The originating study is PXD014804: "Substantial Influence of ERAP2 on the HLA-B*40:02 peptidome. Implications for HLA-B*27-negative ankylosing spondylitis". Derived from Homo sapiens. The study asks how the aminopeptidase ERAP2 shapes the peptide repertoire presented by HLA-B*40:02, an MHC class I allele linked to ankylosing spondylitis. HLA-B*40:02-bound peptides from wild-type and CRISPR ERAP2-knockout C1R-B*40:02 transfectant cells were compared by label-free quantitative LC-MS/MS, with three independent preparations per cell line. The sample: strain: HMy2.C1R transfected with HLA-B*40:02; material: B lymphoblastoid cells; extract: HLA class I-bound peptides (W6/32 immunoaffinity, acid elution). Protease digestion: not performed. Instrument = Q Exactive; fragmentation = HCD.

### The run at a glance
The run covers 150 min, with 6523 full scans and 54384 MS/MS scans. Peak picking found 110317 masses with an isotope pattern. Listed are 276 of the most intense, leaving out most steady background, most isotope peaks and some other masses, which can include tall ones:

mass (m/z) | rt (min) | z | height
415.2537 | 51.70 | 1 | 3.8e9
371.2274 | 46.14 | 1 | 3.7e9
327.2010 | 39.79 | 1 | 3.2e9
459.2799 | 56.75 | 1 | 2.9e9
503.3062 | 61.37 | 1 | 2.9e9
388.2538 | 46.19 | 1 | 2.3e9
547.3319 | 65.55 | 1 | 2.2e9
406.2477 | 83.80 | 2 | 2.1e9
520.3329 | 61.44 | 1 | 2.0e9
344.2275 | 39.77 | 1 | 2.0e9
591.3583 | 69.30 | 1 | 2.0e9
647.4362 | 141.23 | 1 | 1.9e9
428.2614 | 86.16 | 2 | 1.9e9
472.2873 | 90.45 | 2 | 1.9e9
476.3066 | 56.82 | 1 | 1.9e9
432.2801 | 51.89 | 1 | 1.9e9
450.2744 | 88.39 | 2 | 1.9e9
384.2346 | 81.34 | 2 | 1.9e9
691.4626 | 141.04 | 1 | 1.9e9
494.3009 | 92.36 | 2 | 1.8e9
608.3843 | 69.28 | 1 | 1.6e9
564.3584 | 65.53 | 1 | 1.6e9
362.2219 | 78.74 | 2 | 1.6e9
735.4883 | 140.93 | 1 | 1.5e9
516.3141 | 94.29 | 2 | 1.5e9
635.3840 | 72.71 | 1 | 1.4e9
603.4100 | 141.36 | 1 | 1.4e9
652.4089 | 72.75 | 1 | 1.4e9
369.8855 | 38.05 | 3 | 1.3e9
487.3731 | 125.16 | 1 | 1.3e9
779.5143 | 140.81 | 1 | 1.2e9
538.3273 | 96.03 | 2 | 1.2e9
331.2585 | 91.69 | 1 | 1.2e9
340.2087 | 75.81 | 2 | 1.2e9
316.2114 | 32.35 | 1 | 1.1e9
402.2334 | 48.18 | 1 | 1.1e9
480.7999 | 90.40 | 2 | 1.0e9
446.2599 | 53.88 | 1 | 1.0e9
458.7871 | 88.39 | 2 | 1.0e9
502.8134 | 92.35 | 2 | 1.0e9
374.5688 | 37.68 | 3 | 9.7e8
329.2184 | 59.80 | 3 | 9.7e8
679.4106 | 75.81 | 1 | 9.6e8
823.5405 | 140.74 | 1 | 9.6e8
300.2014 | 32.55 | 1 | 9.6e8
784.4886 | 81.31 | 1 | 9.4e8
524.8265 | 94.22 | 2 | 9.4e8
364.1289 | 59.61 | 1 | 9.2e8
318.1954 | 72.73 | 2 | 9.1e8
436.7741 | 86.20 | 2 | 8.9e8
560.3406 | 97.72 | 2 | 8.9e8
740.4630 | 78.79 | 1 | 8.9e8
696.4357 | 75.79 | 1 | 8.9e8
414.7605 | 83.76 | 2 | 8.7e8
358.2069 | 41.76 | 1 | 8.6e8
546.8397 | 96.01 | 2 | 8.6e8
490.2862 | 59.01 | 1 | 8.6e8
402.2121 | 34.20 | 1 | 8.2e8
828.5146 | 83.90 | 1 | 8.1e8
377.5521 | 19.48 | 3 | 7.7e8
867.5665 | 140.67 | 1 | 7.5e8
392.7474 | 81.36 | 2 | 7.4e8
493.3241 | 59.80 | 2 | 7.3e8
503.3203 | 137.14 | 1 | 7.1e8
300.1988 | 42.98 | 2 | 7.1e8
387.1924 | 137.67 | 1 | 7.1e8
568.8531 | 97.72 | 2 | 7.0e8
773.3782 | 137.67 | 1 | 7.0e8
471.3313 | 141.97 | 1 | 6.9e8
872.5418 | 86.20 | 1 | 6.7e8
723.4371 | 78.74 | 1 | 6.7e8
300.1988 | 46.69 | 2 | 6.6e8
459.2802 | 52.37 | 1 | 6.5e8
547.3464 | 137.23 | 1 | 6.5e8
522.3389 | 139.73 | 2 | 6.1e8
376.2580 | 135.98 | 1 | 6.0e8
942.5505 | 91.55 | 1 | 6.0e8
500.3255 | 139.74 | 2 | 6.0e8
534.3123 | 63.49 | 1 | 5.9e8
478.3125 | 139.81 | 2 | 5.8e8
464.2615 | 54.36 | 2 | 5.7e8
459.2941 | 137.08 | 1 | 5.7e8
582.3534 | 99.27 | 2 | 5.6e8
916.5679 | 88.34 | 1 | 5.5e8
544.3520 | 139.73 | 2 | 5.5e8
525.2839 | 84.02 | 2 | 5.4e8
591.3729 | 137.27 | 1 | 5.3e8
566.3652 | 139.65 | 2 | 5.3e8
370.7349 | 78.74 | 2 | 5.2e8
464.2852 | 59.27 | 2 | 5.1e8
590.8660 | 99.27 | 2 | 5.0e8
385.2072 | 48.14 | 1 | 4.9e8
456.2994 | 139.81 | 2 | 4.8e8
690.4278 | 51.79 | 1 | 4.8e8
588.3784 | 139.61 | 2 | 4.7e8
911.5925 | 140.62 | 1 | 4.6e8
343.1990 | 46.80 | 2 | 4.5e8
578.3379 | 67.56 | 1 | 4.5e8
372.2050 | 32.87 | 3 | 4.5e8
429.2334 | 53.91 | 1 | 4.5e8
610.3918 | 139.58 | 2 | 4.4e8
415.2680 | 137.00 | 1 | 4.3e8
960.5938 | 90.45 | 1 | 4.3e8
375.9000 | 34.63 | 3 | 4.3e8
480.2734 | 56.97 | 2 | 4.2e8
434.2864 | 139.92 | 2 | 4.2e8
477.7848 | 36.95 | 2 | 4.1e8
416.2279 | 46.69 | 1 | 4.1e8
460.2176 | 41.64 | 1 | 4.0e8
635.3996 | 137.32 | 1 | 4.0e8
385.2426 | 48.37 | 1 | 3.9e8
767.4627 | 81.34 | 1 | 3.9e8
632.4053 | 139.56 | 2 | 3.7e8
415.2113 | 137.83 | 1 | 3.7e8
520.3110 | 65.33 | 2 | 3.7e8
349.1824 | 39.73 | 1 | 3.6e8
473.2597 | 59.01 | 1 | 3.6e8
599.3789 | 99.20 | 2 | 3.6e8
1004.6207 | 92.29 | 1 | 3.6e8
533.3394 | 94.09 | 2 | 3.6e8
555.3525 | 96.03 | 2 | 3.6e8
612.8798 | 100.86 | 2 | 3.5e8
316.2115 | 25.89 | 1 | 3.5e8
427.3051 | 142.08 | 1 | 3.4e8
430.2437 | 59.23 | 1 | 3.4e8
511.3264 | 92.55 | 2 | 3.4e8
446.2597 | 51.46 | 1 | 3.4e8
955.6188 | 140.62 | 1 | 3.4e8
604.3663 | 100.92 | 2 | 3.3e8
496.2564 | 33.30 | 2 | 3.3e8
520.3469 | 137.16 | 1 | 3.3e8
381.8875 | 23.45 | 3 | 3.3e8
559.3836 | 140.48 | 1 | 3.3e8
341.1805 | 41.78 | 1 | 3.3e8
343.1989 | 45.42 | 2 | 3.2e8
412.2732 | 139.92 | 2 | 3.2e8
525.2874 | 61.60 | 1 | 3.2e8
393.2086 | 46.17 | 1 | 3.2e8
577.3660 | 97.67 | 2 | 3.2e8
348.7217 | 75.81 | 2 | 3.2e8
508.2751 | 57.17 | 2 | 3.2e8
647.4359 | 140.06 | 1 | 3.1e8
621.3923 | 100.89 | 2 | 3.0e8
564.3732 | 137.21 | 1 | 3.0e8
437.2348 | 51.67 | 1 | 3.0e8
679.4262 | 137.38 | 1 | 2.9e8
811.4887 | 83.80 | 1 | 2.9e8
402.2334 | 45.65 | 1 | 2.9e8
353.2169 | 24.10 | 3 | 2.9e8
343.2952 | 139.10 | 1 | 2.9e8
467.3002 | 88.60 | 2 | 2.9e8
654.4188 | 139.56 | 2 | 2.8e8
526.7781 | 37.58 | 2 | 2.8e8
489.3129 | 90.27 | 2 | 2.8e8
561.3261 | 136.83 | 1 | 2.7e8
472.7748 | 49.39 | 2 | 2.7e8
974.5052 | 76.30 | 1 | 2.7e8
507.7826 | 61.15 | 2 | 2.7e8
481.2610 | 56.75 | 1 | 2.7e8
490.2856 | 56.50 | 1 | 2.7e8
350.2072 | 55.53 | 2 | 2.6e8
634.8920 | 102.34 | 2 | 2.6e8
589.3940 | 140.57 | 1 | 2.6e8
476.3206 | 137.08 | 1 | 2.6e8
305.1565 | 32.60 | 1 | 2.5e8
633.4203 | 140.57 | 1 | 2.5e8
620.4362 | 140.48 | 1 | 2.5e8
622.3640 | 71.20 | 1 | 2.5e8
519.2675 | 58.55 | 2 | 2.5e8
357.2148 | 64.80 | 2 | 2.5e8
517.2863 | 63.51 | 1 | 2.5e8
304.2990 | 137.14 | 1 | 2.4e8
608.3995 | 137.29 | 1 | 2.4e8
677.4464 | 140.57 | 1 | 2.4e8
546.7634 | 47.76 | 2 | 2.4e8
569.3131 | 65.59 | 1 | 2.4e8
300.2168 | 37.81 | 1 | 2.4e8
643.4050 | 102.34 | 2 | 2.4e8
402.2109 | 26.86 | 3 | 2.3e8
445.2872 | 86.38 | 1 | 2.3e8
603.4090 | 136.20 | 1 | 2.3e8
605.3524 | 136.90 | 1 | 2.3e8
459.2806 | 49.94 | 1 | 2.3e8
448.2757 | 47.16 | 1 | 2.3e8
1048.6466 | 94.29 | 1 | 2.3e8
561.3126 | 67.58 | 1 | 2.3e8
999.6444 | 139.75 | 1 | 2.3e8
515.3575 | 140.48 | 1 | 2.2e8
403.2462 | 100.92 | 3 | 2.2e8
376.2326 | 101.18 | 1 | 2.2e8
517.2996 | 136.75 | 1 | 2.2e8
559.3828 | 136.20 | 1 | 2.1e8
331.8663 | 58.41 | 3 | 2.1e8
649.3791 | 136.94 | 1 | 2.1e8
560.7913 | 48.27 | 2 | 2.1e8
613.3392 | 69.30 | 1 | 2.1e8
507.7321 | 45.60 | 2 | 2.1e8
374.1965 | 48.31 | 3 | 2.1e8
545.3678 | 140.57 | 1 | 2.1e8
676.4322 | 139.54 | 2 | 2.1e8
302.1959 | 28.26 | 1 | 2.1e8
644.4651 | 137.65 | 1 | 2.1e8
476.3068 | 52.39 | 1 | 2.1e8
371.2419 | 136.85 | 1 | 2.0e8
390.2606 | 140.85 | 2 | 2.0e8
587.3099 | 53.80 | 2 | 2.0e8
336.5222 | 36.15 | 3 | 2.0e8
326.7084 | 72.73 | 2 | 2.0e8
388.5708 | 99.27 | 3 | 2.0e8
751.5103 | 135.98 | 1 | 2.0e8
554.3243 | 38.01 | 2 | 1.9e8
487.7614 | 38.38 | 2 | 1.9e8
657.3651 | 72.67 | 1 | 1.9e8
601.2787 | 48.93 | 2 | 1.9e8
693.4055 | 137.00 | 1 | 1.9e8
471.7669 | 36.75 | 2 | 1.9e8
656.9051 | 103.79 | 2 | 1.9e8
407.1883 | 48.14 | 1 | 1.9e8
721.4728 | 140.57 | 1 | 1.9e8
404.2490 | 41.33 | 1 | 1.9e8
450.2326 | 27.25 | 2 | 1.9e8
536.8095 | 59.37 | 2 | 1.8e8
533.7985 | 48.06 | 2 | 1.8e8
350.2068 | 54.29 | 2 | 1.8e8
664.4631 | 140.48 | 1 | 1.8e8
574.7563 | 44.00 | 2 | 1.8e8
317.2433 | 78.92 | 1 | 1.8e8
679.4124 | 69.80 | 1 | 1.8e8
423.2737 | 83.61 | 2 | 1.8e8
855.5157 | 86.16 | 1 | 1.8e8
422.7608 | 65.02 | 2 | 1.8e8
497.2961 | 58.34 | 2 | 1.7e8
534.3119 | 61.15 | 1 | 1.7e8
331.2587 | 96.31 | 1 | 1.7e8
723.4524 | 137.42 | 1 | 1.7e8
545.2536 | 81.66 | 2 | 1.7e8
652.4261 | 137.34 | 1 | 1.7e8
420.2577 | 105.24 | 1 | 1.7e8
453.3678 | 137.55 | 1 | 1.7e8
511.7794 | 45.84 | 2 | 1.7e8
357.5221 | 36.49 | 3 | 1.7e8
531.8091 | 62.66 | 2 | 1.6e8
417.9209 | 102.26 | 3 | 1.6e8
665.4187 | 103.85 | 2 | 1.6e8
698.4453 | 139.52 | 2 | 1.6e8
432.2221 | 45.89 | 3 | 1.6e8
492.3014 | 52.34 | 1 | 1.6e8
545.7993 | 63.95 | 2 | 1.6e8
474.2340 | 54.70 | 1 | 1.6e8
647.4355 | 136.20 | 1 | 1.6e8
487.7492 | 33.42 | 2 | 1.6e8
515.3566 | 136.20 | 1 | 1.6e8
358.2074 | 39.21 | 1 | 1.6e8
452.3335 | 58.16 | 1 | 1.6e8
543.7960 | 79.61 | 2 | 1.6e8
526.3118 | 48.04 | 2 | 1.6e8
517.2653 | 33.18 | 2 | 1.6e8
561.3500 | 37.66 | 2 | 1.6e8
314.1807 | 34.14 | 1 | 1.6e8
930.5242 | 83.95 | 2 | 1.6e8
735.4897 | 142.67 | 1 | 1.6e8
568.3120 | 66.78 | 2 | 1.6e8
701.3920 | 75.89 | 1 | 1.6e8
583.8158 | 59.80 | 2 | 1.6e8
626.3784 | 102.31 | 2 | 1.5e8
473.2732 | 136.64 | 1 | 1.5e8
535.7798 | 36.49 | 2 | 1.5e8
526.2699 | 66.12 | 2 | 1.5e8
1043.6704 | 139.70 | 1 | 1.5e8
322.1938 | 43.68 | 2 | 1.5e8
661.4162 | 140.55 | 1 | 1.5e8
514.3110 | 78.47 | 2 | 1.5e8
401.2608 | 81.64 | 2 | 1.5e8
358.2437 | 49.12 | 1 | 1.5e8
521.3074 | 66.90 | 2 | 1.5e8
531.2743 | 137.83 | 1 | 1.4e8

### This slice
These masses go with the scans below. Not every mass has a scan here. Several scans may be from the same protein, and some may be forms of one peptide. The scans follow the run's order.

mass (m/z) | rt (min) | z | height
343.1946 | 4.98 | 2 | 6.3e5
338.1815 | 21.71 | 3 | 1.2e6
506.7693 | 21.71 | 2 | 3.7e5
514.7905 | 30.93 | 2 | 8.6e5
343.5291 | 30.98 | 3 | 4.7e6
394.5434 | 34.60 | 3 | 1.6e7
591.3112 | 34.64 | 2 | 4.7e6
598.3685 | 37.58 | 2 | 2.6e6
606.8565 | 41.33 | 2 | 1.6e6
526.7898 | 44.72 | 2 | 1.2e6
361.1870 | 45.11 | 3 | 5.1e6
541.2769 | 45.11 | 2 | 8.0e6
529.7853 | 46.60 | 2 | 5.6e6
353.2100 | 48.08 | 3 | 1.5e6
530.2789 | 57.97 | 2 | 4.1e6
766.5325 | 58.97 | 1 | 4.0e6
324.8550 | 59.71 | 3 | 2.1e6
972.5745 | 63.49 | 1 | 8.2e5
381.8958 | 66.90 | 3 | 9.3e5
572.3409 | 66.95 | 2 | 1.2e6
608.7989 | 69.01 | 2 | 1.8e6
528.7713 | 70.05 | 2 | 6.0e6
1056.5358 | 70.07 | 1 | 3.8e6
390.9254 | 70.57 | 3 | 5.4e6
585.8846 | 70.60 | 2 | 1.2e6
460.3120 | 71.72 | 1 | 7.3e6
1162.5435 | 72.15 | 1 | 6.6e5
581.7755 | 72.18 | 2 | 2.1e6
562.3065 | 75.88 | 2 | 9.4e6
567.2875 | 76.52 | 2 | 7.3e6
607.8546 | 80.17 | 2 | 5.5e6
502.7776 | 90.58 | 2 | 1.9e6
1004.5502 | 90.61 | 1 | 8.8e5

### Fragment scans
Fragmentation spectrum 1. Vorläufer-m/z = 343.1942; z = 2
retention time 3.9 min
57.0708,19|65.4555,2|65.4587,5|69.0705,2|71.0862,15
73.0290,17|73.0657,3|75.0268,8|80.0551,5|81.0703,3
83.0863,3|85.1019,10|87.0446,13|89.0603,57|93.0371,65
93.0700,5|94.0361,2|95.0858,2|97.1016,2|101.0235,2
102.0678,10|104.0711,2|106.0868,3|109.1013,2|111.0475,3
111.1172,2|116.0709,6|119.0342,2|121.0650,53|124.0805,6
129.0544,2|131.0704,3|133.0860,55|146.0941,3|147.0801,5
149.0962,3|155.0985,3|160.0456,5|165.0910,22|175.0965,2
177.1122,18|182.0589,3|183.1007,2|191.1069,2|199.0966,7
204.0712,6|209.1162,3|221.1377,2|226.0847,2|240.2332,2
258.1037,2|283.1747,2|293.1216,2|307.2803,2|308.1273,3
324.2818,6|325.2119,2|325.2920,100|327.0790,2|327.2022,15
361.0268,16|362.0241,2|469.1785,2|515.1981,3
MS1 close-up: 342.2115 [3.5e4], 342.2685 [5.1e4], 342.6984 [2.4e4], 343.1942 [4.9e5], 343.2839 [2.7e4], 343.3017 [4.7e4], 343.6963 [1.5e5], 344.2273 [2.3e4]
Peptide matches: unassigned

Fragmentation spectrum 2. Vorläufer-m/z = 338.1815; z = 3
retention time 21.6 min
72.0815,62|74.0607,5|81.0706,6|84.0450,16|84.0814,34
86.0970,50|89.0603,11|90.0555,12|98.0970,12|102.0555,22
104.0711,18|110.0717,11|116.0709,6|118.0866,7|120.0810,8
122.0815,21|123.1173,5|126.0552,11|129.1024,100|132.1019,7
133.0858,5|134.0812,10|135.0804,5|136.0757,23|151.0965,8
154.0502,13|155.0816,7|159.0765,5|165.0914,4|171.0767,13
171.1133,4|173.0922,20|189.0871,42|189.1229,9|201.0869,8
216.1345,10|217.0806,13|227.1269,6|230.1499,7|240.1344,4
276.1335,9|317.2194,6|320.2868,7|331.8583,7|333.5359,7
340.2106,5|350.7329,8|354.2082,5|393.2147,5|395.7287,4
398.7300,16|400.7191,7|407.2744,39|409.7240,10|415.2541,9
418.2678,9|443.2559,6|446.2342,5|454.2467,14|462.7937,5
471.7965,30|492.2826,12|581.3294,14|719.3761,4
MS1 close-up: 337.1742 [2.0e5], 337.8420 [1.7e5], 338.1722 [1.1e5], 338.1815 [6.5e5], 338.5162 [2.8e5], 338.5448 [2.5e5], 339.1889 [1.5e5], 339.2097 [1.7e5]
Peptide matches: {"SESKYTKVA": 0.99}
Explained peaks: 90.0555: y_1 | 189.1229: y_2 | 317.2194: y_3 | 418.2678: y_4 | 581.3294: y_5 | 398.7300: y_7²⁺ | 217.0806: b_2 | 171.1133: y_2-H2O | 454.2467: y_8-H2O²⁺ | 189.0871: a_2 | 393.2147: internal KYT | 492.2826: internal YTKV | 72.0815: Imm-V | 74.0607: Imm-T | 84.0450: Imm-E-H2O | 84.0814: Imm-K-NH3 | 102.0555: Imm-E | 136.0757: Imm-Y

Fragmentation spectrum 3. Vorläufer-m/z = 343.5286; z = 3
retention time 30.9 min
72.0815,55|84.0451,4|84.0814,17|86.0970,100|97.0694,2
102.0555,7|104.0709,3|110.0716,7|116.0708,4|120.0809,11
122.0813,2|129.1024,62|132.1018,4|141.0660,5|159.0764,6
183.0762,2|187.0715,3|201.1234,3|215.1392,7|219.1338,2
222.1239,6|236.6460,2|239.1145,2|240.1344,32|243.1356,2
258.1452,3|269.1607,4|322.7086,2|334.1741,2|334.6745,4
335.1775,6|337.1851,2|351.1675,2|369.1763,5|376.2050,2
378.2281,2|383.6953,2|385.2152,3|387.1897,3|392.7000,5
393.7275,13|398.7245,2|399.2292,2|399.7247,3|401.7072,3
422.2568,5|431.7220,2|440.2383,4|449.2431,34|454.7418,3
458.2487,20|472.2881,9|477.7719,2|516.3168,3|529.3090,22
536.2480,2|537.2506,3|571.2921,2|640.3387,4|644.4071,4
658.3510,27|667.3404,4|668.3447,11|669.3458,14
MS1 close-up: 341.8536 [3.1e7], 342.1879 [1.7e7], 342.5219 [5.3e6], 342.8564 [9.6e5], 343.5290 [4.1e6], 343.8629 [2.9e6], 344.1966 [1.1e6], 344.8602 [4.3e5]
Peptide matches: {"LEKEGPRSL": 0.99}
Explained peaks: 132.1018: y_1 | 219.1338: y_2 | 472.2881: y_4 | 236.6460: y_4²⁺ | 529.3090: y_5 | 658.3510: y_6 | 393.7275: y_7²⁺ | 458.2487: y_8²⁺ | 243.1356: b_2 | 449.2431: b_8²⁺ | 201.1234: y_2-H2O | 640.3387: y_6-H2O | 385.2152: y_7-NH3²⁺ | 440.2383: b_8-H2O²⁺ | 215.1392: a_2 | 159.0764: internal EG-CO | 187.0715: internal EG | 240.1344: internal EK-H2O | 258.1452: internal EK | 369.1763: internal EKE-H2O | 387.1897: internal EKE | 84.0451: Imm-E-H2O | 84.0814: Imm-K-NH3 | 86.0970: Imm-L/I | 102.0555: Imm-E

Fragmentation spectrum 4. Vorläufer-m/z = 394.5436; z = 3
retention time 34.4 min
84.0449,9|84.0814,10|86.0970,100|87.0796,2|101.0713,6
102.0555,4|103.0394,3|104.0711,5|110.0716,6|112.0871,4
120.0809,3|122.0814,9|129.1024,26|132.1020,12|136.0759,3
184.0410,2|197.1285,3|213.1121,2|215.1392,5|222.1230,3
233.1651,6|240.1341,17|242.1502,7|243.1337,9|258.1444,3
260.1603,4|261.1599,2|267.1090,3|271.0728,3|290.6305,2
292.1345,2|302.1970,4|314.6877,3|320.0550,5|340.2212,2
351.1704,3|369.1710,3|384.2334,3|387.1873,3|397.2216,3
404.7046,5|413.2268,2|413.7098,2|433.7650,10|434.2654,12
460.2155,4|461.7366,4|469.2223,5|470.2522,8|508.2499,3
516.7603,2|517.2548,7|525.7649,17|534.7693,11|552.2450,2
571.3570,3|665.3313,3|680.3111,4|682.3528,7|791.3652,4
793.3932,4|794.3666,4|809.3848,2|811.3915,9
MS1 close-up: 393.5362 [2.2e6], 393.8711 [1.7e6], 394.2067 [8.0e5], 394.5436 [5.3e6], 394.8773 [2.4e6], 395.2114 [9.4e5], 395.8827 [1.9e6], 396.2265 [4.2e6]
Peptide matches: {"IEKEGVEHQL": 0.99}
Explained peaks: 132.1020: y_1 | 260.1603: y_2 | 397.2216: y_3 | 682.3528: y_6 | 811.3915: y_7 | 470.2522: y_8²⁺ | 534.7693: y_9²⁺ | 243.1337: b_2 | 461.7366: b_8²⁺ | 525.7649: b_9²⁺ | 242.1502: y_2-H2O | 508.2499: y_4-H2O | 665.3313: y_6-NH3 | 793.3932: y_7-H2O | 794.3666: y_7-NH3 | 516.7603: b_9-H2O²⁺ | 517.2548: b_9-NH3²⁺ | 215.1392: a_2 | 240.1341: internal EK-H2O | 258.1444: internal EK | 267.1090: internal EH | 387.1873: internal EKE | 84.0449: Imm-E-H2O | 84.0814: Imm-K-NH3 | 86.0970: Imm-L/I | 101.0713: Imm-Q | 102.0555: Imm-E | 110.0716: Imm-H

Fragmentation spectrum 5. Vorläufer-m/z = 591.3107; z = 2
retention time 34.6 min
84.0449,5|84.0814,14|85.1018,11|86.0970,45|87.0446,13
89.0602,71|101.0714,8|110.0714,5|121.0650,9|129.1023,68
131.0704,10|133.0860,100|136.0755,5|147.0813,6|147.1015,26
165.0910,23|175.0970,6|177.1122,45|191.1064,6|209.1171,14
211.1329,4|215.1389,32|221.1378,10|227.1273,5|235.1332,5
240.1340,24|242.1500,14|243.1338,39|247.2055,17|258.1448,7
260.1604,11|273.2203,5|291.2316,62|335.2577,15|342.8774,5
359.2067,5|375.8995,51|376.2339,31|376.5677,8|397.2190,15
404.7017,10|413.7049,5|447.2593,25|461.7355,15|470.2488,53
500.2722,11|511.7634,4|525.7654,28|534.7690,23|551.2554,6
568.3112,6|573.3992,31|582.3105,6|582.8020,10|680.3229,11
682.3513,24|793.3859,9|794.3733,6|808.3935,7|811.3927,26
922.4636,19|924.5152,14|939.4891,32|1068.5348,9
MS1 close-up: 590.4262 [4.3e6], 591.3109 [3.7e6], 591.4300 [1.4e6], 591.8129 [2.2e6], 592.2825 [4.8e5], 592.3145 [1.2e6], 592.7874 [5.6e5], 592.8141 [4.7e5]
The same neutral mass as scan 4, in a different charge state and at about the same time. The peaks in common include that scan's b_8²⁺, b_9²⁺, y_2, y_3, y_6, y_7, y_8²⁺ and y_9²⁺.
Peptide matches: {"IEKEGVEHQL": 0.99}
Explained peaks: 260.1604: y_2 | 397.2190: y_3 | 682.3513: y_6 | 811.3927: y_7 | 939.4891: y_8 | 470.2488: y_8²⁺ | 1068.5348: y_9 | 534.7690: y_9²⁺ | 243.1338: b_2 | 500.2722: b_4 | 922.4636: b_8 | 461.7355: b_8²⁺ | 525.7654: b_9²⁺ | 242.1500: y_2-H2O | 793.3859: y_7-H2O | 794.3733: y_7-NH3 | 215.1389: a_2 | 582.3105: prec-H2O²⁺ | 582.8020: prec-NH3²⁺ | 84.0449: Imm-E-H2O | 84.0814: Imm-K-NH3 | 86.0970: Imm-L/I | 101.0714: Imm-Q | 110.0714: Imm-H

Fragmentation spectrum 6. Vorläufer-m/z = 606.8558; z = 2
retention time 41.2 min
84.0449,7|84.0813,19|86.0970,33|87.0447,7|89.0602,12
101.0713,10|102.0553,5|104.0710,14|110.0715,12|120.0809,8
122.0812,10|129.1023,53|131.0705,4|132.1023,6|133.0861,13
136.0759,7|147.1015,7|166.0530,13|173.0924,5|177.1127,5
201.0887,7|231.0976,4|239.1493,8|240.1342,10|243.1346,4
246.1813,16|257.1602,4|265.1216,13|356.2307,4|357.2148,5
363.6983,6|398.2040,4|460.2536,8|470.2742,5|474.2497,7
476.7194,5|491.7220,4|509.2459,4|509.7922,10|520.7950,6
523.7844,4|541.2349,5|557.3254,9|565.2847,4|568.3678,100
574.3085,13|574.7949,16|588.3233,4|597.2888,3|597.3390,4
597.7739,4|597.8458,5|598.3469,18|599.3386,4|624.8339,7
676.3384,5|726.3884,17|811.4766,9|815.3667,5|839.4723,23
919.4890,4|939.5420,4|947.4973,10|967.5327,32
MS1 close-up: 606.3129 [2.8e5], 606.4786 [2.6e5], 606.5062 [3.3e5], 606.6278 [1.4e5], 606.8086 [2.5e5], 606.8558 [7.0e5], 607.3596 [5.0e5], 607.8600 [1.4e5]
Peptide matches: {"RELAQQIQKV": 0.90}
Explained peaks: 246.1813: y_2 | 470.2742: b_4 | 726.3884: b_6 | 363.6983: b_6²⁺ | 839.4723: b_7 | 967.5327: b_8 | 356.2307: y_3-H2O | 357.2148: y_3-NH3 | 811.4766: a_7 | 939.5420: a_8 | 597.8458: prec-H2O²⁺ | 598.3469: prec-NH3²⁺ | 84.0449: Imm-E-H2O | 84.0813: Imm-K-NH3 | 86.0970: Imm-L/I | 101.0713: Imm-Q | 102.0553: Imm-E

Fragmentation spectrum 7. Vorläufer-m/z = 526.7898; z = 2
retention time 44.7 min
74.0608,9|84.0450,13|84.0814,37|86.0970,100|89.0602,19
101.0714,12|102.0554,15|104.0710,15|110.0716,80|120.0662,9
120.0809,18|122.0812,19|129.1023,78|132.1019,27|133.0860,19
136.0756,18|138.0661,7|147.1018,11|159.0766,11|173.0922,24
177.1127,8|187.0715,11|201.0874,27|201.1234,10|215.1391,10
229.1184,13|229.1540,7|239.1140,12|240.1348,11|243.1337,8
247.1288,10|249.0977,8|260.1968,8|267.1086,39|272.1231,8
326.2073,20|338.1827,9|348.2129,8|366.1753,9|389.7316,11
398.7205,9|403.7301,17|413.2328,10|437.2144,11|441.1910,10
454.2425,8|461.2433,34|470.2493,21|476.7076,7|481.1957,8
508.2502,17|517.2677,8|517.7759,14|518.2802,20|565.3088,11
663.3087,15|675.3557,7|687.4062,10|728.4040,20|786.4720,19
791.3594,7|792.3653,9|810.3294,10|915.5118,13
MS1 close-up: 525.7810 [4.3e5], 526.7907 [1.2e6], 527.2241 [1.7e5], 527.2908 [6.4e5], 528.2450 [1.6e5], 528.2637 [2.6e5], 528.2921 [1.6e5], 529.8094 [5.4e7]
Peptide matches: {"HEVAKQLDL": 0.99}
Explained peaks: 132.1019: y_1 | 247.1288: y_2 | 687.4062: y_6 | 786.4720: y_7 | 915.5118: y_8 | 267.1086: b_2 | 366.1753: b_3 | 437.2144: b_4 | 565.3088: b_5 | 403.7301: b_7²⁺ | 461.2433: b_8²⁺ | 229.1184: y_2-H2O | 249.0977: b_2-H2O | 675.3557: b_6-H2O | 239.1140: a_2 | 338.1827: a_3 | 518.2802: prec-NH3²⁺ | 84.0450: Imm-E-H2O | 84.0814: Imm-K-NH3 | 86.0970: Imm-L/I | 101.0714: Imm-Q | 102.0554: Imm-E | 110.0716: Imm-H

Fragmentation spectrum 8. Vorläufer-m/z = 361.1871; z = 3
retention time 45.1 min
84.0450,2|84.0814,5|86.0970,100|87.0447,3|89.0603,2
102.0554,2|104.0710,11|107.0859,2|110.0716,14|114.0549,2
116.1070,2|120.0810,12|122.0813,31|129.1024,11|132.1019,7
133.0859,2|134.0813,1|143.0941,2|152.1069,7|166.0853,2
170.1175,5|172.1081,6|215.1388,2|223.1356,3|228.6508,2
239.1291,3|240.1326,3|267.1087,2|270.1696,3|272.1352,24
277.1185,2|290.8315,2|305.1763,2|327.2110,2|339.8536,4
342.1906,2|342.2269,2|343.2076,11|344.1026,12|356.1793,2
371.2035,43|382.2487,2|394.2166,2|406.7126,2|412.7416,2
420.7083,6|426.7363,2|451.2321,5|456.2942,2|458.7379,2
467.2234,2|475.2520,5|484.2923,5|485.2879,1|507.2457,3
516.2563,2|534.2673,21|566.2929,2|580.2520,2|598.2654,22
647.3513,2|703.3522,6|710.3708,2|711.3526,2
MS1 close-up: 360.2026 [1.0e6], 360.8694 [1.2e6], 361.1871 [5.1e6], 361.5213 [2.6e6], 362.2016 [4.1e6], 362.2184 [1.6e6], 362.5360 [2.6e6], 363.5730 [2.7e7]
Peptide matches: {"RDVIM[Oxidation]REF": 0.99}
Explained peaks: 166.0853: y_1 | 451.2321: y_3 | 598.2654: y_4 | 711.3526: y_5 | 356.1793: y_5²⁺ | 272.1352: b_2 | 371.2035: b_3 | 484.2923: b_4 | 394.2166: b_6²⁺ | 458.7379: b_7²⁺ | 277.1185: y_2-H2O | 534.2673: y_4-CH4SO | 580.2520: y_4-H2O | 647.3513: y_5-CH4SO | 343.2076: a_3 | 456.2942: a_4 | 339.8536: prec-CH4SO³⁺ | 84.0450: Imm-E-H2O | 86.0970: Imm-L/I | 102.0554: Imm-E | 120.0810: Imm-F

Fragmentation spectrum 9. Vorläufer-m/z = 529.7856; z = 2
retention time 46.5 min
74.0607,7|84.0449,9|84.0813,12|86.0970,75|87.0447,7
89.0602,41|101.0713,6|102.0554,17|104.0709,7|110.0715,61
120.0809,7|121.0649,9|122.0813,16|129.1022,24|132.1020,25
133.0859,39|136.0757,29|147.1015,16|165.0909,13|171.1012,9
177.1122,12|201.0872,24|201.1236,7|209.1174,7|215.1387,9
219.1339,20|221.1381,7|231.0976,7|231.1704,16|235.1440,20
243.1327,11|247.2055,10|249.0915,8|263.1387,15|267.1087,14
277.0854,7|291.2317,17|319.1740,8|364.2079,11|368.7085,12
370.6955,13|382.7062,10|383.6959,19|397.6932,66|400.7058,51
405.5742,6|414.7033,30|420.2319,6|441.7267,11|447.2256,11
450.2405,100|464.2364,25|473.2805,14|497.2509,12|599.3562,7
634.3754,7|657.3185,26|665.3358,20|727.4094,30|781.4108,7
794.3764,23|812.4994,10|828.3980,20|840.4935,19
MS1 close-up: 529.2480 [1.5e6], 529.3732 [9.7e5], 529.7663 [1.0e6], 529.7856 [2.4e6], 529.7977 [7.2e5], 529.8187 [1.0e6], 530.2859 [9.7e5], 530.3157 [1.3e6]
Peptide matches: {"HENKGVYVL": 0.98}
Explained peaks: 132.1020: y_1 | 231.1704: y_2 | 267.1087: b_2 | 665.3358: b_6 | 828.3980: b_7 | 414.7033: b_7²⁺ | 464.2364: b_8²⁺ | 84.0449: Imm-E-H2O | 84.0813: Imm-K-NH3 | 86.0970: Imm-L/I | 102.0554: Imm-E | 110.0715: Imm-H | 136.0757: Imm-Y

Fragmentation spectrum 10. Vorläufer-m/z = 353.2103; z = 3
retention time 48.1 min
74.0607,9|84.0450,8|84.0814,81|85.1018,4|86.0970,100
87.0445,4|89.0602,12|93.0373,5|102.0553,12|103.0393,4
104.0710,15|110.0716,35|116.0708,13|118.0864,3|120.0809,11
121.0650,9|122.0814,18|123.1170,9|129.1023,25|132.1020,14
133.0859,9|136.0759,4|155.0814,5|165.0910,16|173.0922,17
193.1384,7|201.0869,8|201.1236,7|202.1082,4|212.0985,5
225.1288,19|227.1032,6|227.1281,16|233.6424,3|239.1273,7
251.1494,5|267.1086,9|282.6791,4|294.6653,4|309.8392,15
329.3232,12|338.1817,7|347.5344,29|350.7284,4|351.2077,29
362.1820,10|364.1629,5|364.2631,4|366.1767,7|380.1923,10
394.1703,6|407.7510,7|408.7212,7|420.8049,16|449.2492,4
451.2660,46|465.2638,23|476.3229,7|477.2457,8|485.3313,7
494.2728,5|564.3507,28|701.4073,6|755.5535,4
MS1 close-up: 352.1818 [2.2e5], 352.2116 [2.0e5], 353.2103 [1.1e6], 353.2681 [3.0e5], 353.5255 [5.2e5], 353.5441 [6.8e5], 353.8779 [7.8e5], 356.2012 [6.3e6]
Peptide matches: {"KDIHIYRL": 0.99}
Explained peaks: 132.1020: y_1 | 451.2660: y_3 | 564.3507: y_4 | 282.6791: y_4²⁺ | 701.4073: y_5 | 351.2077: y_5²⁺ | 407.7510: y_6²⁺ | 465.2638: y_7²⁺ | 494.2728: b_4 | 227.1032: b_2-NH3 | 477.2457: b_4-NH3 | 239.1273: b_4-NH3²⁺ | 347.5344: prec-NH3³⁺ | 251.1494: internal IH | 366.1767: internal DIH | 84.0814: Imm-K-NH3 | 86.0970: Imm-L/I | 110.0716: Imm-H | 136.0759: Imm-Y

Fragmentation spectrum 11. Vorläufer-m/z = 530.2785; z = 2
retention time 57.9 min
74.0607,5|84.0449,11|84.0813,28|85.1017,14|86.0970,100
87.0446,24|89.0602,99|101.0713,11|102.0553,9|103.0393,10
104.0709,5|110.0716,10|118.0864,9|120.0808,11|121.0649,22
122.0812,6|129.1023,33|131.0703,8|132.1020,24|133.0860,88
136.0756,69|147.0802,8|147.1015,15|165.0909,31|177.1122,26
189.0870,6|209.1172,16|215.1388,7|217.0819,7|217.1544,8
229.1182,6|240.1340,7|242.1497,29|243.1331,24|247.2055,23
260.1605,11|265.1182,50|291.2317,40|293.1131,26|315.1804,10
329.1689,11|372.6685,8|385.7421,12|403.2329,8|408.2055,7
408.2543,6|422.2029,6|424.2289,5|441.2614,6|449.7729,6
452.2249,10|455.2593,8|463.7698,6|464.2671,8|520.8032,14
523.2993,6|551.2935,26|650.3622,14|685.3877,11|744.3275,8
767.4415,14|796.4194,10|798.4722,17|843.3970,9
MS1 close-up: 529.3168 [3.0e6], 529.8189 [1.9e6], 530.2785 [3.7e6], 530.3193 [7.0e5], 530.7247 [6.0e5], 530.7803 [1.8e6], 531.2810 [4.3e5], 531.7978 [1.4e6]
Peptide matches: {"YESINHVVV": 0.95}
Explained peaks: 118.0864: y_1 | 217.1544: y_2 | 767.4415: y_7 | 293.1131: b_2 | 744.3275: b_6 | 372.6685: b_6²⁺ | 843.3970: b_7 | 422.2029: b_7²⁺ | 265.1182: a_2 | 452.2249: internal SINH | 84.0449: Imm-E-H2O | 86.0970: Imm-L/I | 102.0553: Imm-E | 110.0716: Imm-H | 136.0756: Imm-Y

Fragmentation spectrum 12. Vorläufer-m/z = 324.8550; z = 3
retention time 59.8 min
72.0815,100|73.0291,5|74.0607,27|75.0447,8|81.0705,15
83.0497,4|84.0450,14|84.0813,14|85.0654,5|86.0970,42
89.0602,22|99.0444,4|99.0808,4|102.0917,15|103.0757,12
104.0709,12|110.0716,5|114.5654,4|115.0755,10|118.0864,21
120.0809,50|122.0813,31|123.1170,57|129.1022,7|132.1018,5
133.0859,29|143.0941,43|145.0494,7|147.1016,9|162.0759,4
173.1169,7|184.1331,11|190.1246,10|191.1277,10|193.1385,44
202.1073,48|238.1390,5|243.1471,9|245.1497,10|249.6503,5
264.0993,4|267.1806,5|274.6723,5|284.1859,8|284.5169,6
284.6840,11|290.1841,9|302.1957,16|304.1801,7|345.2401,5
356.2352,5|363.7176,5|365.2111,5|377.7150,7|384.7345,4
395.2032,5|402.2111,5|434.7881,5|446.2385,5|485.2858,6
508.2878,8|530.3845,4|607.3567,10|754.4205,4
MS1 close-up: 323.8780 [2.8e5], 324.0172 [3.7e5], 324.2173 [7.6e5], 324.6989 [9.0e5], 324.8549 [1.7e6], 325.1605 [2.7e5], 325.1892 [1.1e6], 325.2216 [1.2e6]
Peptide matches: {"KEHLVFTV": 0.99}
Explained peaks: 118.0864: y_1 | 395.2032: b_3 | 508.2878: b_4 | 607.3567: b_5 | 304.1801: b_5²⁺ | 754.4205: b_6 | 377.7150: b_6²⁺ | 72.0815: Imm-V | 74.0607: Imm-T | 84.0450: Imm-E-H2O | 84.0813: Imm-K-NH3 | 86.0970: Imm-L/I | 110.0716: Imm-H | 120.0809: Imm-F

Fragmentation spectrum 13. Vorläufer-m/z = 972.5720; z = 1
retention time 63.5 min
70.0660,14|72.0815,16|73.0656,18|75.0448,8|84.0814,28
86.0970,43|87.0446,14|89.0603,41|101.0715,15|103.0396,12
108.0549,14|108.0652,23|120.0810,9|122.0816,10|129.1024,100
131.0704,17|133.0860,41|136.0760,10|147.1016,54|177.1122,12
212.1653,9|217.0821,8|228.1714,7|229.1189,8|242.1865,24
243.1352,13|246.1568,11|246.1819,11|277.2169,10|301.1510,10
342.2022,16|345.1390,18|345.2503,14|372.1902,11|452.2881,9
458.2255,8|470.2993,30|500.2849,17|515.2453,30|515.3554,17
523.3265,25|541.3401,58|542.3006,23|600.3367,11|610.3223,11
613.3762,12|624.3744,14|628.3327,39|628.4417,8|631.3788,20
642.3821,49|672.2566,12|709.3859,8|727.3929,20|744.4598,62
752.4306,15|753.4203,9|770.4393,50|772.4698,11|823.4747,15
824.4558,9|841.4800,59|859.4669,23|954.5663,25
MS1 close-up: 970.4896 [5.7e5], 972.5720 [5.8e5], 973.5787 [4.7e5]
Peptide matches: {"LDLKATQAL": 0.99}
Explained peaks: 631.3788: y_6 | 744.4598: y_7 | 229.1189: b_2 | 342.2022: b_3 | 470.2993: b_4 | 541.3401: b_5 | 642.3821: b_6 | 770.4393: b_7 | 841.4800: b_8 | 613.3762: y_6-H2O | 452.2881: b_4-H2O | 523.3265: b_5-H2O | 624.3744: b_6-H2O | 752.4306: b_7-H2O | 753.4203: b_7-NH3 | 823.4747: b_8-H2O | 824.4558: b_8-NH3 | 954.5663: prec-H2O | 301.1510: internal ATQ | 372.1902: internal ATQA | 84.0814: Imm-K-NH3 | 86.0970: Imm-L/I | 101.0715: Imm-Q

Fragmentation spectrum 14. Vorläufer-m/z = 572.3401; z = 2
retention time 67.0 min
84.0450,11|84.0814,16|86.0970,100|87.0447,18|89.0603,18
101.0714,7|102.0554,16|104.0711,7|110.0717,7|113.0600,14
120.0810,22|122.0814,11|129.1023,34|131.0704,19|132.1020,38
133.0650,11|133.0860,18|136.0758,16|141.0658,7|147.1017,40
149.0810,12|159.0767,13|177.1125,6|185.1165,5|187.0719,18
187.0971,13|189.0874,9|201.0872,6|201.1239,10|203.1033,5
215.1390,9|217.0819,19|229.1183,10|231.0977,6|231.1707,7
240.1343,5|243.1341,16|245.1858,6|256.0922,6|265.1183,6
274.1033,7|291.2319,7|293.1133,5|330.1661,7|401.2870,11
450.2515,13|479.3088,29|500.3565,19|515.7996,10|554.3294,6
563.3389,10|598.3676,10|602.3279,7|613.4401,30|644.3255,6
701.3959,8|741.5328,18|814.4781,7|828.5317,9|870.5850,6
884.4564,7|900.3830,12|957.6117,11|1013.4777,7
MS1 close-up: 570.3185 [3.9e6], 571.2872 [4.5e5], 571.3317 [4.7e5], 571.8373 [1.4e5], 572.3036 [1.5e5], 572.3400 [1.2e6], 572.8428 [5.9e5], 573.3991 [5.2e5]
Peptide matches: {"GESEKLVRLL": 0.99}
Explained peaks: 132.1020: y_1 | 245.1858: y_2 | 401.2870: y_3 | 500.3565: y_4 | 613.4401: y_5 | 741.5328: y_6 | 870.5850: y_7 | 957.6117: y_8 | 479.3088: y_8²⁺ | 187.0719: b_2 | 274.1033: b_3 | 644.3255: b_6 | 450.2515: b_8²⁺ | 256.0922: b_3-H2O | 159.0767: a_2 | 563.3389: prec-H2O²⁺ | 84.0450: Imm-E-H2O | 84.0814: Imm-K-NH3 | 86.0970: Imm-L/I | 102.0554: Imm-E

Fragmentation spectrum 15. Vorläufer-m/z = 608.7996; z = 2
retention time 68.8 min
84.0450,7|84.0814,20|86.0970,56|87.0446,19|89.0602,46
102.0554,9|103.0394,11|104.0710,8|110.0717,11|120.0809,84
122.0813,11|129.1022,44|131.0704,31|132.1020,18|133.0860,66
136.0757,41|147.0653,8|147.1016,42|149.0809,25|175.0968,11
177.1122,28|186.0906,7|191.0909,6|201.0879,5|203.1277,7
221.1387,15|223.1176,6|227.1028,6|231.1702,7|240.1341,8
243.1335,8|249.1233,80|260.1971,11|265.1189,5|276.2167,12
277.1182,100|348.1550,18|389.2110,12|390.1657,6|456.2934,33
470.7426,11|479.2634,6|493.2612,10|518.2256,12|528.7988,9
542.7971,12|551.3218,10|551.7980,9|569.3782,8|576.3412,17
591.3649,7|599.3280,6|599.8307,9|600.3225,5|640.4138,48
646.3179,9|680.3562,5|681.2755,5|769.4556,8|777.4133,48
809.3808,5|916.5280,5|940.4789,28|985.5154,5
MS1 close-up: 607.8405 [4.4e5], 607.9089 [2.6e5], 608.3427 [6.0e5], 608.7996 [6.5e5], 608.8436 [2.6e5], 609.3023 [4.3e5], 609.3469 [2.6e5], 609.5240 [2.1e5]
Peptide matches: {"FEYPEYQKI": 0.99}
Explained peaks: 132.1020: y_1 | 260.1971: y_2 | 551.3218: y_4 | 680.3562: y_5 | 777.4133: y_6 | 389.2110: y_6²⁺ | 940.4789: y_7 | 470.7426: y_7²⁺ | 277.1182: b_2 | 249.1233: a_2 | 227.1028: internal PE | 390.1657: internal EYP | 518.2256: internal PEYQ | 646.3179: internal PEYQK | 84.0450: Imm-E-H2O | 84.0814: Imm-K-NH3 | 86.0970: Imm-L/I | 102.0554: Imm-E | 120.0809: Imm-F | 136.0757: Imm-Y

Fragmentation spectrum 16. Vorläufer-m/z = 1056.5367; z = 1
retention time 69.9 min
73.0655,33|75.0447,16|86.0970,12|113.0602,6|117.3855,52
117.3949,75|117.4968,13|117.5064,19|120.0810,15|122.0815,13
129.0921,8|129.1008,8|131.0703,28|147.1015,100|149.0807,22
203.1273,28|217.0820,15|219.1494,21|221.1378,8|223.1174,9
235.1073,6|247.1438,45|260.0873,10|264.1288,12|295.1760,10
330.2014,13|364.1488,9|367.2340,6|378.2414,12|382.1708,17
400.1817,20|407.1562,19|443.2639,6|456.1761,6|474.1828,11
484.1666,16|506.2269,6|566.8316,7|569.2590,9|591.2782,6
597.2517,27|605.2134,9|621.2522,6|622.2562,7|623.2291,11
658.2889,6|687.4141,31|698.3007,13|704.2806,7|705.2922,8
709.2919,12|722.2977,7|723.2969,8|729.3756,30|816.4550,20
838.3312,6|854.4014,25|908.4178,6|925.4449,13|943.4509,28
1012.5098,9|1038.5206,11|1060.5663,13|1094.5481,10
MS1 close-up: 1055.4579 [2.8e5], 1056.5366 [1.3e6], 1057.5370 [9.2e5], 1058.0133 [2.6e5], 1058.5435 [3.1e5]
Peptide matches: {"[Gln->pyro-Glu]-QEENITRAL": 0.99}
Explained peaks: 687.4141: y_6 | 816.4550: y_7 | 484.1666: b_4 | 597.2517: b_5 | 698.3007: b_6 | 854.4014: b_7 | 925.4449: b_8 | 443.2639: y_4-NH3 | 908.4178: b_8-NH3 | 456.1761: a_4 | 569.2590: a_5 | 1038.5206: prec-H2O | 86.0970: Imm-L/I

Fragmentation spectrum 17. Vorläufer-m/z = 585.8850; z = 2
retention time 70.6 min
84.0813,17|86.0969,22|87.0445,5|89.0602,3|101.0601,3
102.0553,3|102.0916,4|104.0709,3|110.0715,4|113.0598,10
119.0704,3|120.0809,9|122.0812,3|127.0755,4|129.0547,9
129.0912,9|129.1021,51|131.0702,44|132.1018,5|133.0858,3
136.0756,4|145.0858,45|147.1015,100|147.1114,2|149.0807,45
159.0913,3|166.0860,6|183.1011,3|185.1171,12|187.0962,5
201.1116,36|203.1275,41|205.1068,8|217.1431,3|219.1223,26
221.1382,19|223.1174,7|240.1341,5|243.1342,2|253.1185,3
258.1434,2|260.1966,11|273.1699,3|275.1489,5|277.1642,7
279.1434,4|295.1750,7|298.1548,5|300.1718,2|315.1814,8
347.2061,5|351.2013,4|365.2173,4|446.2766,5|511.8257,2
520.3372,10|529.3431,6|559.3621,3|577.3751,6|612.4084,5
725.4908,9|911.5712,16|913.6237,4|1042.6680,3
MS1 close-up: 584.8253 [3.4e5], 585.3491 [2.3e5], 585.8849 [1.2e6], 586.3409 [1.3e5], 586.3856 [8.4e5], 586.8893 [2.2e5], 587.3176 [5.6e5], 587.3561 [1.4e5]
Peptide matches: {"KEKLIIWKI": 0.99}
Explained peaks: 132.1018: y_1 | 260.1966: y_2 | 446.2766: y_3 | 559.3621: y_4 | 913.6237: y_7 | 1042.6680: y_8 | 258.1434: b_2 | 612.4084: b_5 | 725.4908: b_6 | 911.5712: b_7 | 520.3372: b_8²⁺ | 240.1341: b_2-H2O | 511.8257: b_8-NH3²⁺ | 577.3751: prec-NH3²⁺ | 84.0813: Imm-K-NH3 | 86.0969: Imm-L/I | 102.0553: Imm-E | 159.0913: Imm-W

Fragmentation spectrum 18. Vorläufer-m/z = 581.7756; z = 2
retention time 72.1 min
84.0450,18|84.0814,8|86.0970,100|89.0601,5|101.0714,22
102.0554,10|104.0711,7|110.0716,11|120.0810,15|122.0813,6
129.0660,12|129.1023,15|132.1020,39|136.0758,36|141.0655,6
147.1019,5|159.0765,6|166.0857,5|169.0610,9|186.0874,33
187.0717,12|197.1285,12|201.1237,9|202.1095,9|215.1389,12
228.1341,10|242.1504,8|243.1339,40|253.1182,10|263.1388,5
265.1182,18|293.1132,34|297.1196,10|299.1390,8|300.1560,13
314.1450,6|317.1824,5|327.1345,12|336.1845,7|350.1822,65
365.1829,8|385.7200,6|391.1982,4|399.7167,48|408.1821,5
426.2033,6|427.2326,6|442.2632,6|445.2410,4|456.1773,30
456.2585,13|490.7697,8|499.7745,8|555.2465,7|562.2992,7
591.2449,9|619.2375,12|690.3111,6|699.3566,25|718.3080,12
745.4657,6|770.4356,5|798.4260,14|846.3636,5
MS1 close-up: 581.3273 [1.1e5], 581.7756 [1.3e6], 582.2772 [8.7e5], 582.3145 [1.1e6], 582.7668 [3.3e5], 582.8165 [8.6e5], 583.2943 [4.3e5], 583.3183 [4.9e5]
Peptide matches: {"YEYYVQGQI": 0.99}
Explained peaks: 132.1020: y_1 | 317.1824: y_3 | 445.2410: y_4 | 293.1132: b_2 | 456.1773: b_3 | 619.2375: b_4 | 718.3080: b_5 | 846.3636: b_6 | 242.1504: y_2-H2O | 243.1339: y_2-NH3 | 300.1560: y_3-NH3 | 427.2326: y_4-H2O | 265.1182: a_2 | 591.2449: a_4 | 690.3111: a_5 | 314.1450: internal QGQ | 391.1982: internal YVQ | 426.2033: internal YYV | 555.2465: internal EYYV | 84.0450: Imm-E-H2O | 86.0970: Imm-L/I | 101.0714: Imm-Q | 102.0554: Imm-E | 136.0758: Imm-Y

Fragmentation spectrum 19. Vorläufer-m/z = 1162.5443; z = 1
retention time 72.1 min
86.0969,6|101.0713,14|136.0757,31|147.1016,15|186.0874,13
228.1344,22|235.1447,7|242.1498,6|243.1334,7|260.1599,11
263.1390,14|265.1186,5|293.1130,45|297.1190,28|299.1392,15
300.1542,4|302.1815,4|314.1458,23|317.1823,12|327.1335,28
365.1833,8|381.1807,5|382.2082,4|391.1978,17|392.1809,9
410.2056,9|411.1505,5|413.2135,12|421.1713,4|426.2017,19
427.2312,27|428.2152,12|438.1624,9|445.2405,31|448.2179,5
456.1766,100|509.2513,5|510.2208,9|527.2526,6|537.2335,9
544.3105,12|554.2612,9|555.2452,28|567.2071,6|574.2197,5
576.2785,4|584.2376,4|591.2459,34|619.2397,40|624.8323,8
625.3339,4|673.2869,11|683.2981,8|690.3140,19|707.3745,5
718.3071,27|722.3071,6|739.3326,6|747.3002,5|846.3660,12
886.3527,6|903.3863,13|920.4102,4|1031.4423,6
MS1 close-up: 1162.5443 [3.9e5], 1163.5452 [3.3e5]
Same neutral mass as scan 18, in a different charge state and at about the same time. Recurring here: scan 18's b_2, b_3, b_4, b_5, b_6, y_3 and y_4.
Peptide matches: {"YEYYVQGQI": 0.99}
Explained peaks: 260.1599: y_2 | 317.1823: y_3 | 445.2405: y_4 | 544.3105: y_5 | 707.3745: y_6 | 293.1130: b_2 | 456.1766: b_3 | 619.2397: b_4 | 718.3071: b_5 | 846.3660: b_6 | 903.3863: b_7 | 1031.4423: b_8 | 242.1498: y_2-H2O | 427.2312: y_4-H2O | 428.2152: y_4-NH3 | 265.1186: a_2 | 591.2459: a_4 | 690.3140: a_5 | 186.0874: internal QG | 228.1344: internal VQ | 235.1447: internal YV-CO | 263.1390: internal YV | 299.1392: internal YY-CO | 314.1458: internal QGQ | 327.1335: internal YY | 391.1978: internal YVQ | 413.2135: internal VQGQ | 426.2017: internal YYV | 448.2179: internal YVQG | 554.2612: internal YYVQ | 555.2452: internal EYYV | 86.0969: Imm-L/I | 101.0713: Imm-Q | 136.0757: Imm-Y

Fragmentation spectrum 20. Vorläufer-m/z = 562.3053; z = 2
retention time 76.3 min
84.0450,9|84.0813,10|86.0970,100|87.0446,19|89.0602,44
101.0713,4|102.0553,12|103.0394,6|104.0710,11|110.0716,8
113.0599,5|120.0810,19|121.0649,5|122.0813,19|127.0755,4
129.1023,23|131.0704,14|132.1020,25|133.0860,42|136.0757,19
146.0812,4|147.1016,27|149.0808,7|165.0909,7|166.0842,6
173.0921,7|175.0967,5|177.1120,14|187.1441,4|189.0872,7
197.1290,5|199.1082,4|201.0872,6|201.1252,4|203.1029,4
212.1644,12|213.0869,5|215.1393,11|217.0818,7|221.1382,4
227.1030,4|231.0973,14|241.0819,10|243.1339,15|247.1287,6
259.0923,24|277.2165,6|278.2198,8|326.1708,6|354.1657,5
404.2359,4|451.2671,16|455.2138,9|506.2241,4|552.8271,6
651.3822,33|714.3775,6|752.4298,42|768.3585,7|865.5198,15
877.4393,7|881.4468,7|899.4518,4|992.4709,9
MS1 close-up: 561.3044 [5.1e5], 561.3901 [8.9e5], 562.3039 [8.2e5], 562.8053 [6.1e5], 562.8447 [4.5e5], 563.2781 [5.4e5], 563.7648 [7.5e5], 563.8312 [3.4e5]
Peptide matches: {"EEITSIYRL": 0.99}
Explained peaks: 132.1020: y_1 | 451.2671: y_3 | 651.3822: y_5 | 752.4298: y_6 | 865.5198: y_7 | 259.0923: b_2 | 241.0819: b_2-H2O | 354.1657: b_3-H2O | 455.2138: b_4-H2O | 102.0553: a_1 | 231.0973: a_2 | 84.0450: Imm-E-H2O | 86.0970: Imm-L/I | 136.0757: Imm-Y

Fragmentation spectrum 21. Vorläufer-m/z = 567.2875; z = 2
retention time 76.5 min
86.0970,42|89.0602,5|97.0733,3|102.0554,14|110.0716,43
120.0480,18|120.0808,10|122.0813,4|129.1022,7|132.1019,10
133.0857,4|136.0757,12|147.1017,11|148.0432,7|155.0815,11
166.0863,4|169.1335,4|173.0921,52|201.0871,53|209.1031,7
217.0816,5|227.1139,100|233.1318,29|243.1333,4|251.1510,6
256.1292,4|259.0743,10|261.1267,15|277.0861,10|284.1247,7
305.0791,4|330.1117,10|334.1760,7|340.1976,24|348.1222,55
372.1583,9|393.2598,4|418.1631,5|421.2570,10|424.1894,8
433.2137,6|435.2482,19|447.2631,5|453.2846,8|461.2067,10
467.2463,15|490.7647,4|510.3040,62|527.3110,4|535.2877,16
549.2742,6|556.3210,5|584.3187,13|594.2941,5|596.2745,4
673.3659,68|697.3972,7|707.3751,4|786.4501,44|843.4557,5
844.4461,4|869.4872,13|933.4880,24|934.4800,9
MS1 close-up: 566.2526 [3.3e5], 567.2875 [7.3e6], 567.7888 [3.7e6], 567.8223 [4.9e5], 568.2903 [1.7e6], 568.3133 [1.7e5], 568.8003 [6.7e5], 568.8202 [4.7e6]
Peptide matches: {"AEM[Oxidation]LYGLIHA": 0.99}
Explained peaks: 227.1139: y_2 | 340.1976: y_3 | 453.2846: y_4 | 510.3040: y_5 | 673.3659: y_6 | 786.4501: y_7 | 933.4880: y_8 | 467.2463: y_8²⁺ | 201.0871: b_2 | 348.1222: b_3 | 461.2067: b_4 | 209.1031: y_2-H2O | 869.4872: y_8-CH4SO | 435.2482: y_8-CH4SO²⁺ | 284.1247: b_3-CH4SO | 330.1117: b_3-H2O | 843.4557: b_8-CH4SO | 173.0921: a_2 | 433.2137: a_4 | 535.2877: prec-CH4SO²⁺ | 233.1318: internal M[Oxidation]L-CO | 251.1510: internal IH | 259.0743: internal EM[Oxidation]-H2O | 261.1267: internal M[Oxidation]L | 277.0861: internal EM[Oxidation] | 334.1760: internal LYG | 421.2570: internal GLIH | 424.1894: internal M[Oxidation]LY | 447.2631: internal LYGL | 86.0970: Imm-L/I | 102.0554: Imm-E | 110.0716: Imm-H | 136.0757: Imm-Y

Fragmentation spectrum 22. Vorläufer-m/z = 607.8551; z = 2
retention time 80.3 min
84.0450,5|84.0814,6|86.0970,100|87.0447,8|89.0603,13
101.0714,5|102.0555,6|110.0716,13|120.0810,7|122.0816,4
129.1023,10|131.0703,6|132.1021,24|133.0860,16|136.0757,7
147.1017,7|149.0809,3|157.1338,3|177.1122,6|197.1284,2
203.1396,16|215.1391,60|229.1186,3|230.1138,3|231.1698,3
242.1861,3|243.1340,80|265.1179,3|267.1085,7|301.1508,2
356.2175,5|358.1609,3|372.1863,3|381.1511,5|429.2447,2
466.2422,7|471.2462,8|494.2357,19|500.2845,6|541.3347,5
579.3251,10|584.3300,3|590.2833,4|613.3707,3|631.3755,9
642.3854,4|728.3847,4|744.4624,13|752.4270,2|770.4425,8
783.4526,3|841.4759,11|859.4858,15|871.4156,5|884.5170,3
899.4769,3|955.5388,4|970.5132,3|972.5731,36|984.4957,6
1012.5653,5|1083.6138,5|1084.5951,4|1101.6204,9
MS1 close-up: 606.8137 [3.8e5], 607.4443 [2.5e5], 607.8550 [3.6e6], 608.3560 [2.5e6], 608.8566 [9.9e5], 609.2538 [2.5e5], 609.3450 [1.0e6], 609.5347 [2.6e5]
Compared with scan 13, the neutral mass is about 242.13 Da heavier. The peaks in common include that scan's y_6 and y_7. Moved by the same mass: scan 13's b_2 to 471.2462 (b_4 here), b_3 to 584.3300 (b_5 here), b_5 to 783.4526 (b_7 here), b_6 to 884.5170 (b_8 here), b_7 to 1012.5653 (b_9 here).
Peptide matches: {"IELDLKATQAL": 0.99}
Explained peaks: 132.1021: y_1 | 203.1396: y_2 | 631.3755: y_6 | 744.4624: y_7 | 859.4858: y_8 | 972.5731: y_9 | 1101.6204: y_10 | 243.1340: b_2 | 356.2175: b_3 | 471.2462: b_4 | 584.3300: b_5 | 783.4526: b_7 | 884.5170: b_8 | 1012.5653: b_9 | 1083.6138: b_10 | 613.3707: y_6-H2O | 841.4759: y_8-H2O | 955.5388: y_9-NH3 | 1084.5951: y_10-NH3 | 215.1391: a_2 | 229.1186: internal LD | 230.1138: internal TQ | 242.1861: internal LK | 301.1508: internal ATQ | 358.1609: internal ELD | 372.1863: internal ATQA | 429.2447: internal KATQ | 84.0450: Imm-E-H2O | 84.0814: Imm-K-NH3 | 86.0970: Imm-L/I | 101.0714: Imm-Q | 102.0555: Imm-E

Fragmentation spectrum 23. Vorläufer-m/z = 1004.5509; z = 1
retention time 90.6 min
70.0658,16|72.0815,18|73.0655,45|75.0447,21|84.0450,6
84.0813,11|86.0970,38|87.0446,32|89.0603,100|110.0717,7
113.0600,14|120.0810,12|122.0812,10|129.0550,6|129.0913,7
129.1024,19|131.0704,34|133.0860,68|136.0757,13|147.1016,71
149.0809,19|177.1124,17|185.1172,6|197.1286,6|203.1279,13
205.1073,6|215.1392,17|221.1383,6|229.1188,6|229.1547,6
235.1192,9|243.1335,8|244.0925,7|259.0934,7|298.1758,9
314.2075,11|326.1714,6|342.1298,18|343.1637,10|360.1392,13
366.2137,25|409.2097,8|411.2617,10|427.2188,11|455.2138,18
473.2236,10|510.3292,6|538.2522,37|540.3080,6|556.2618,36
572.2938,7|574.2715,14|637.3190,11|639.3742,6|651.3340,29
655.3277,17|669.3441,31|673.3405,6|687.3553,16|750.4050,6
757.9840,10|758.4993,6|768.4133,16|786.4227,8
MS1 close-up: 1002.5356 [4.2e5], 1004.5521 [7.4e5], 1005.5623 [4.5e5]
Peptide matches: {"EETITLVSI": 0.99}
Explained peaks: 259.0934: b_2 | 360.1392: b_3 | 473.2236: b_4 | 574.2715: b_5 | 687.3553: b_6 | 786.4227: b_7 | 455.2138: b_4-H2O | 556.2618: b_5-H2O | 669.3441: b_6-H2O | 768.4133: b_7-H2O | 314.2075: internal TLV | 72.0815: Imm-V | 84.0450: Imm-E-H2O | 86.0970: Imm-L/I

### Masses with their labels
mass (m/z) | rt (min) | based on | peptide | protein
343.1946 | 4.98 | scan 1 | unlabelled | -
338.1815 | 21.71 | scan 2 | SESKYTKVA | TMEM131
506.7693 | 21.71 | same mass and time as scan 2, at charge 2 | SESKYTKVA | TMEM131
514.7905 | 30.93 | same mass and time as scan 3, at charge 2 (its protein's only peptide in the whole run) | LEKEGPRSL | SLC25A36 (rests on one peptide)
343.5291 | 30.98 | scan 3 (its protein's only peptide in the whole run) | LEKEGPRSL | SLC25A36 (rests on one peptide)
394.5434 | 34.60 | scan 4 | IEKEGVEHQL | AURKB
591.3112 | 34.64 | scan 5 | IEKEGVEHQL | AURKB
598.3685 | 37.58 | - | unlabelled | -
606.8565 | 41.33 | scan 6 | RELAQQIQKV | EIF4A1 (or a close relative)
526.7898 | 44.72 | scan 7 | HEVAKQLDL | FAM120A
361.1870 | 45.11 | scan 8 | RDVIM[Oxidation]REF | EIF4A1 (or a close relative)
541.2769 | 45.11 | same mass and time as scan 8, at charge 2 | RDVIM[Oxidation]REF | EIF4A1 (or a close relative)
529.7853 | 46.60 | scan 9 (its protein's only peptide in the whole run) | HENKGVYVL | IVD (rests on one peptide)
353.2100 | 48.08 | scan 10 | KDIHIYRL | EP400
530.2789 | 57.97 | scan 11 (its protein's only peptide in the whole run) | YESINHVVV | HIKESHI (rests on one peptide)
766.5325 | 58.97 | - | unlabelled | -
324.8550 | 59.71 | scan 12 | KEHLVFTV | MALT1
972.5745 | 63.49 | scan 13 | LDLKATQAL | EIF4A1
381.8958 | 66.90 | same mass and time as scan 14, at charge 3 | GESEKLVRLL | KATNAL1 (or a close relative)
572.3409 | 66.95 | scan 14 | GESEKLVRLL | KATNAL1 (or a close relative)
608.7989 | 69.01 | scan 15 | FEYPEYQKI | PGAP1
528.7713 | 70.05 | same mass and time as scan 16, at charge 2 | [Gln->pyro-Glu]-QEENITRAL | POLR2E
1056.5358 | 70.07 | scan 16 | [Gln->pyro-Glu]-QEENITRAL | POLR2E
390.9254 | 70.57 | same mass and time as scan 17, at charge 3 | KEKLIIWKI | NUP133
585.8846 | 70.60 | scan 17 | KEKLIIWKI | NUP133
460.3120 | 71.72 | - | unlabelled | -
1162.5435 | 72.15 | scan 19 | YEYYVQGQI | NUP133
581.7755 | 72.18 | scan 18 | YEYYVQGQI | NUP133
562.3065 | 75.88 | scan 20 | EEITSIYRL | PGAP1
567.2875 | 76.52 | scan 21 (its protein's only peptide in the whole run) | AEM[Oxidation]LYGLIHA | CSNK2B (rests on one peptide)
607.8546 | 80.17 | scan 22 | IELDLKATQAL | EIF4A1
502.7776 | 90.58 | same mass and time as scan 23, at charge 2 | EETITLVSI | TMEM131
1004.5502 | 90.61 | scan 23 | EETITLVSI | TMEM131

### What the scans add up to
- Scans 2 and 23: 2 peptides of Transmembrane protein 131 (TMEM131, Q92545). These scans cover residues 138-146 and 381-389 of its 1883 residues.
- Scans 6, 8, 13 and 22: 4 peptides of Eukaryotic initiation factor 4A-I (EIF4A1, P60842). These scans cover residues 94-104, 110-119 and 311-318 of its 406 residues. 2 of the peptides could also come from a close relative.
- Scans 15 and 20: 2 peptides of GPI inositol-deacylase (PGAP1, Q75T13). These scans cover residues 43-51 and 518-526 of its 922 residues.
- Scans 17, 18 and 19: 2 peptides of Nuclear pore complex protein Nup133 (NUP133, Q8WUM0). These scans cover residues 120-128 and 1148-1156 of its 1156 residues.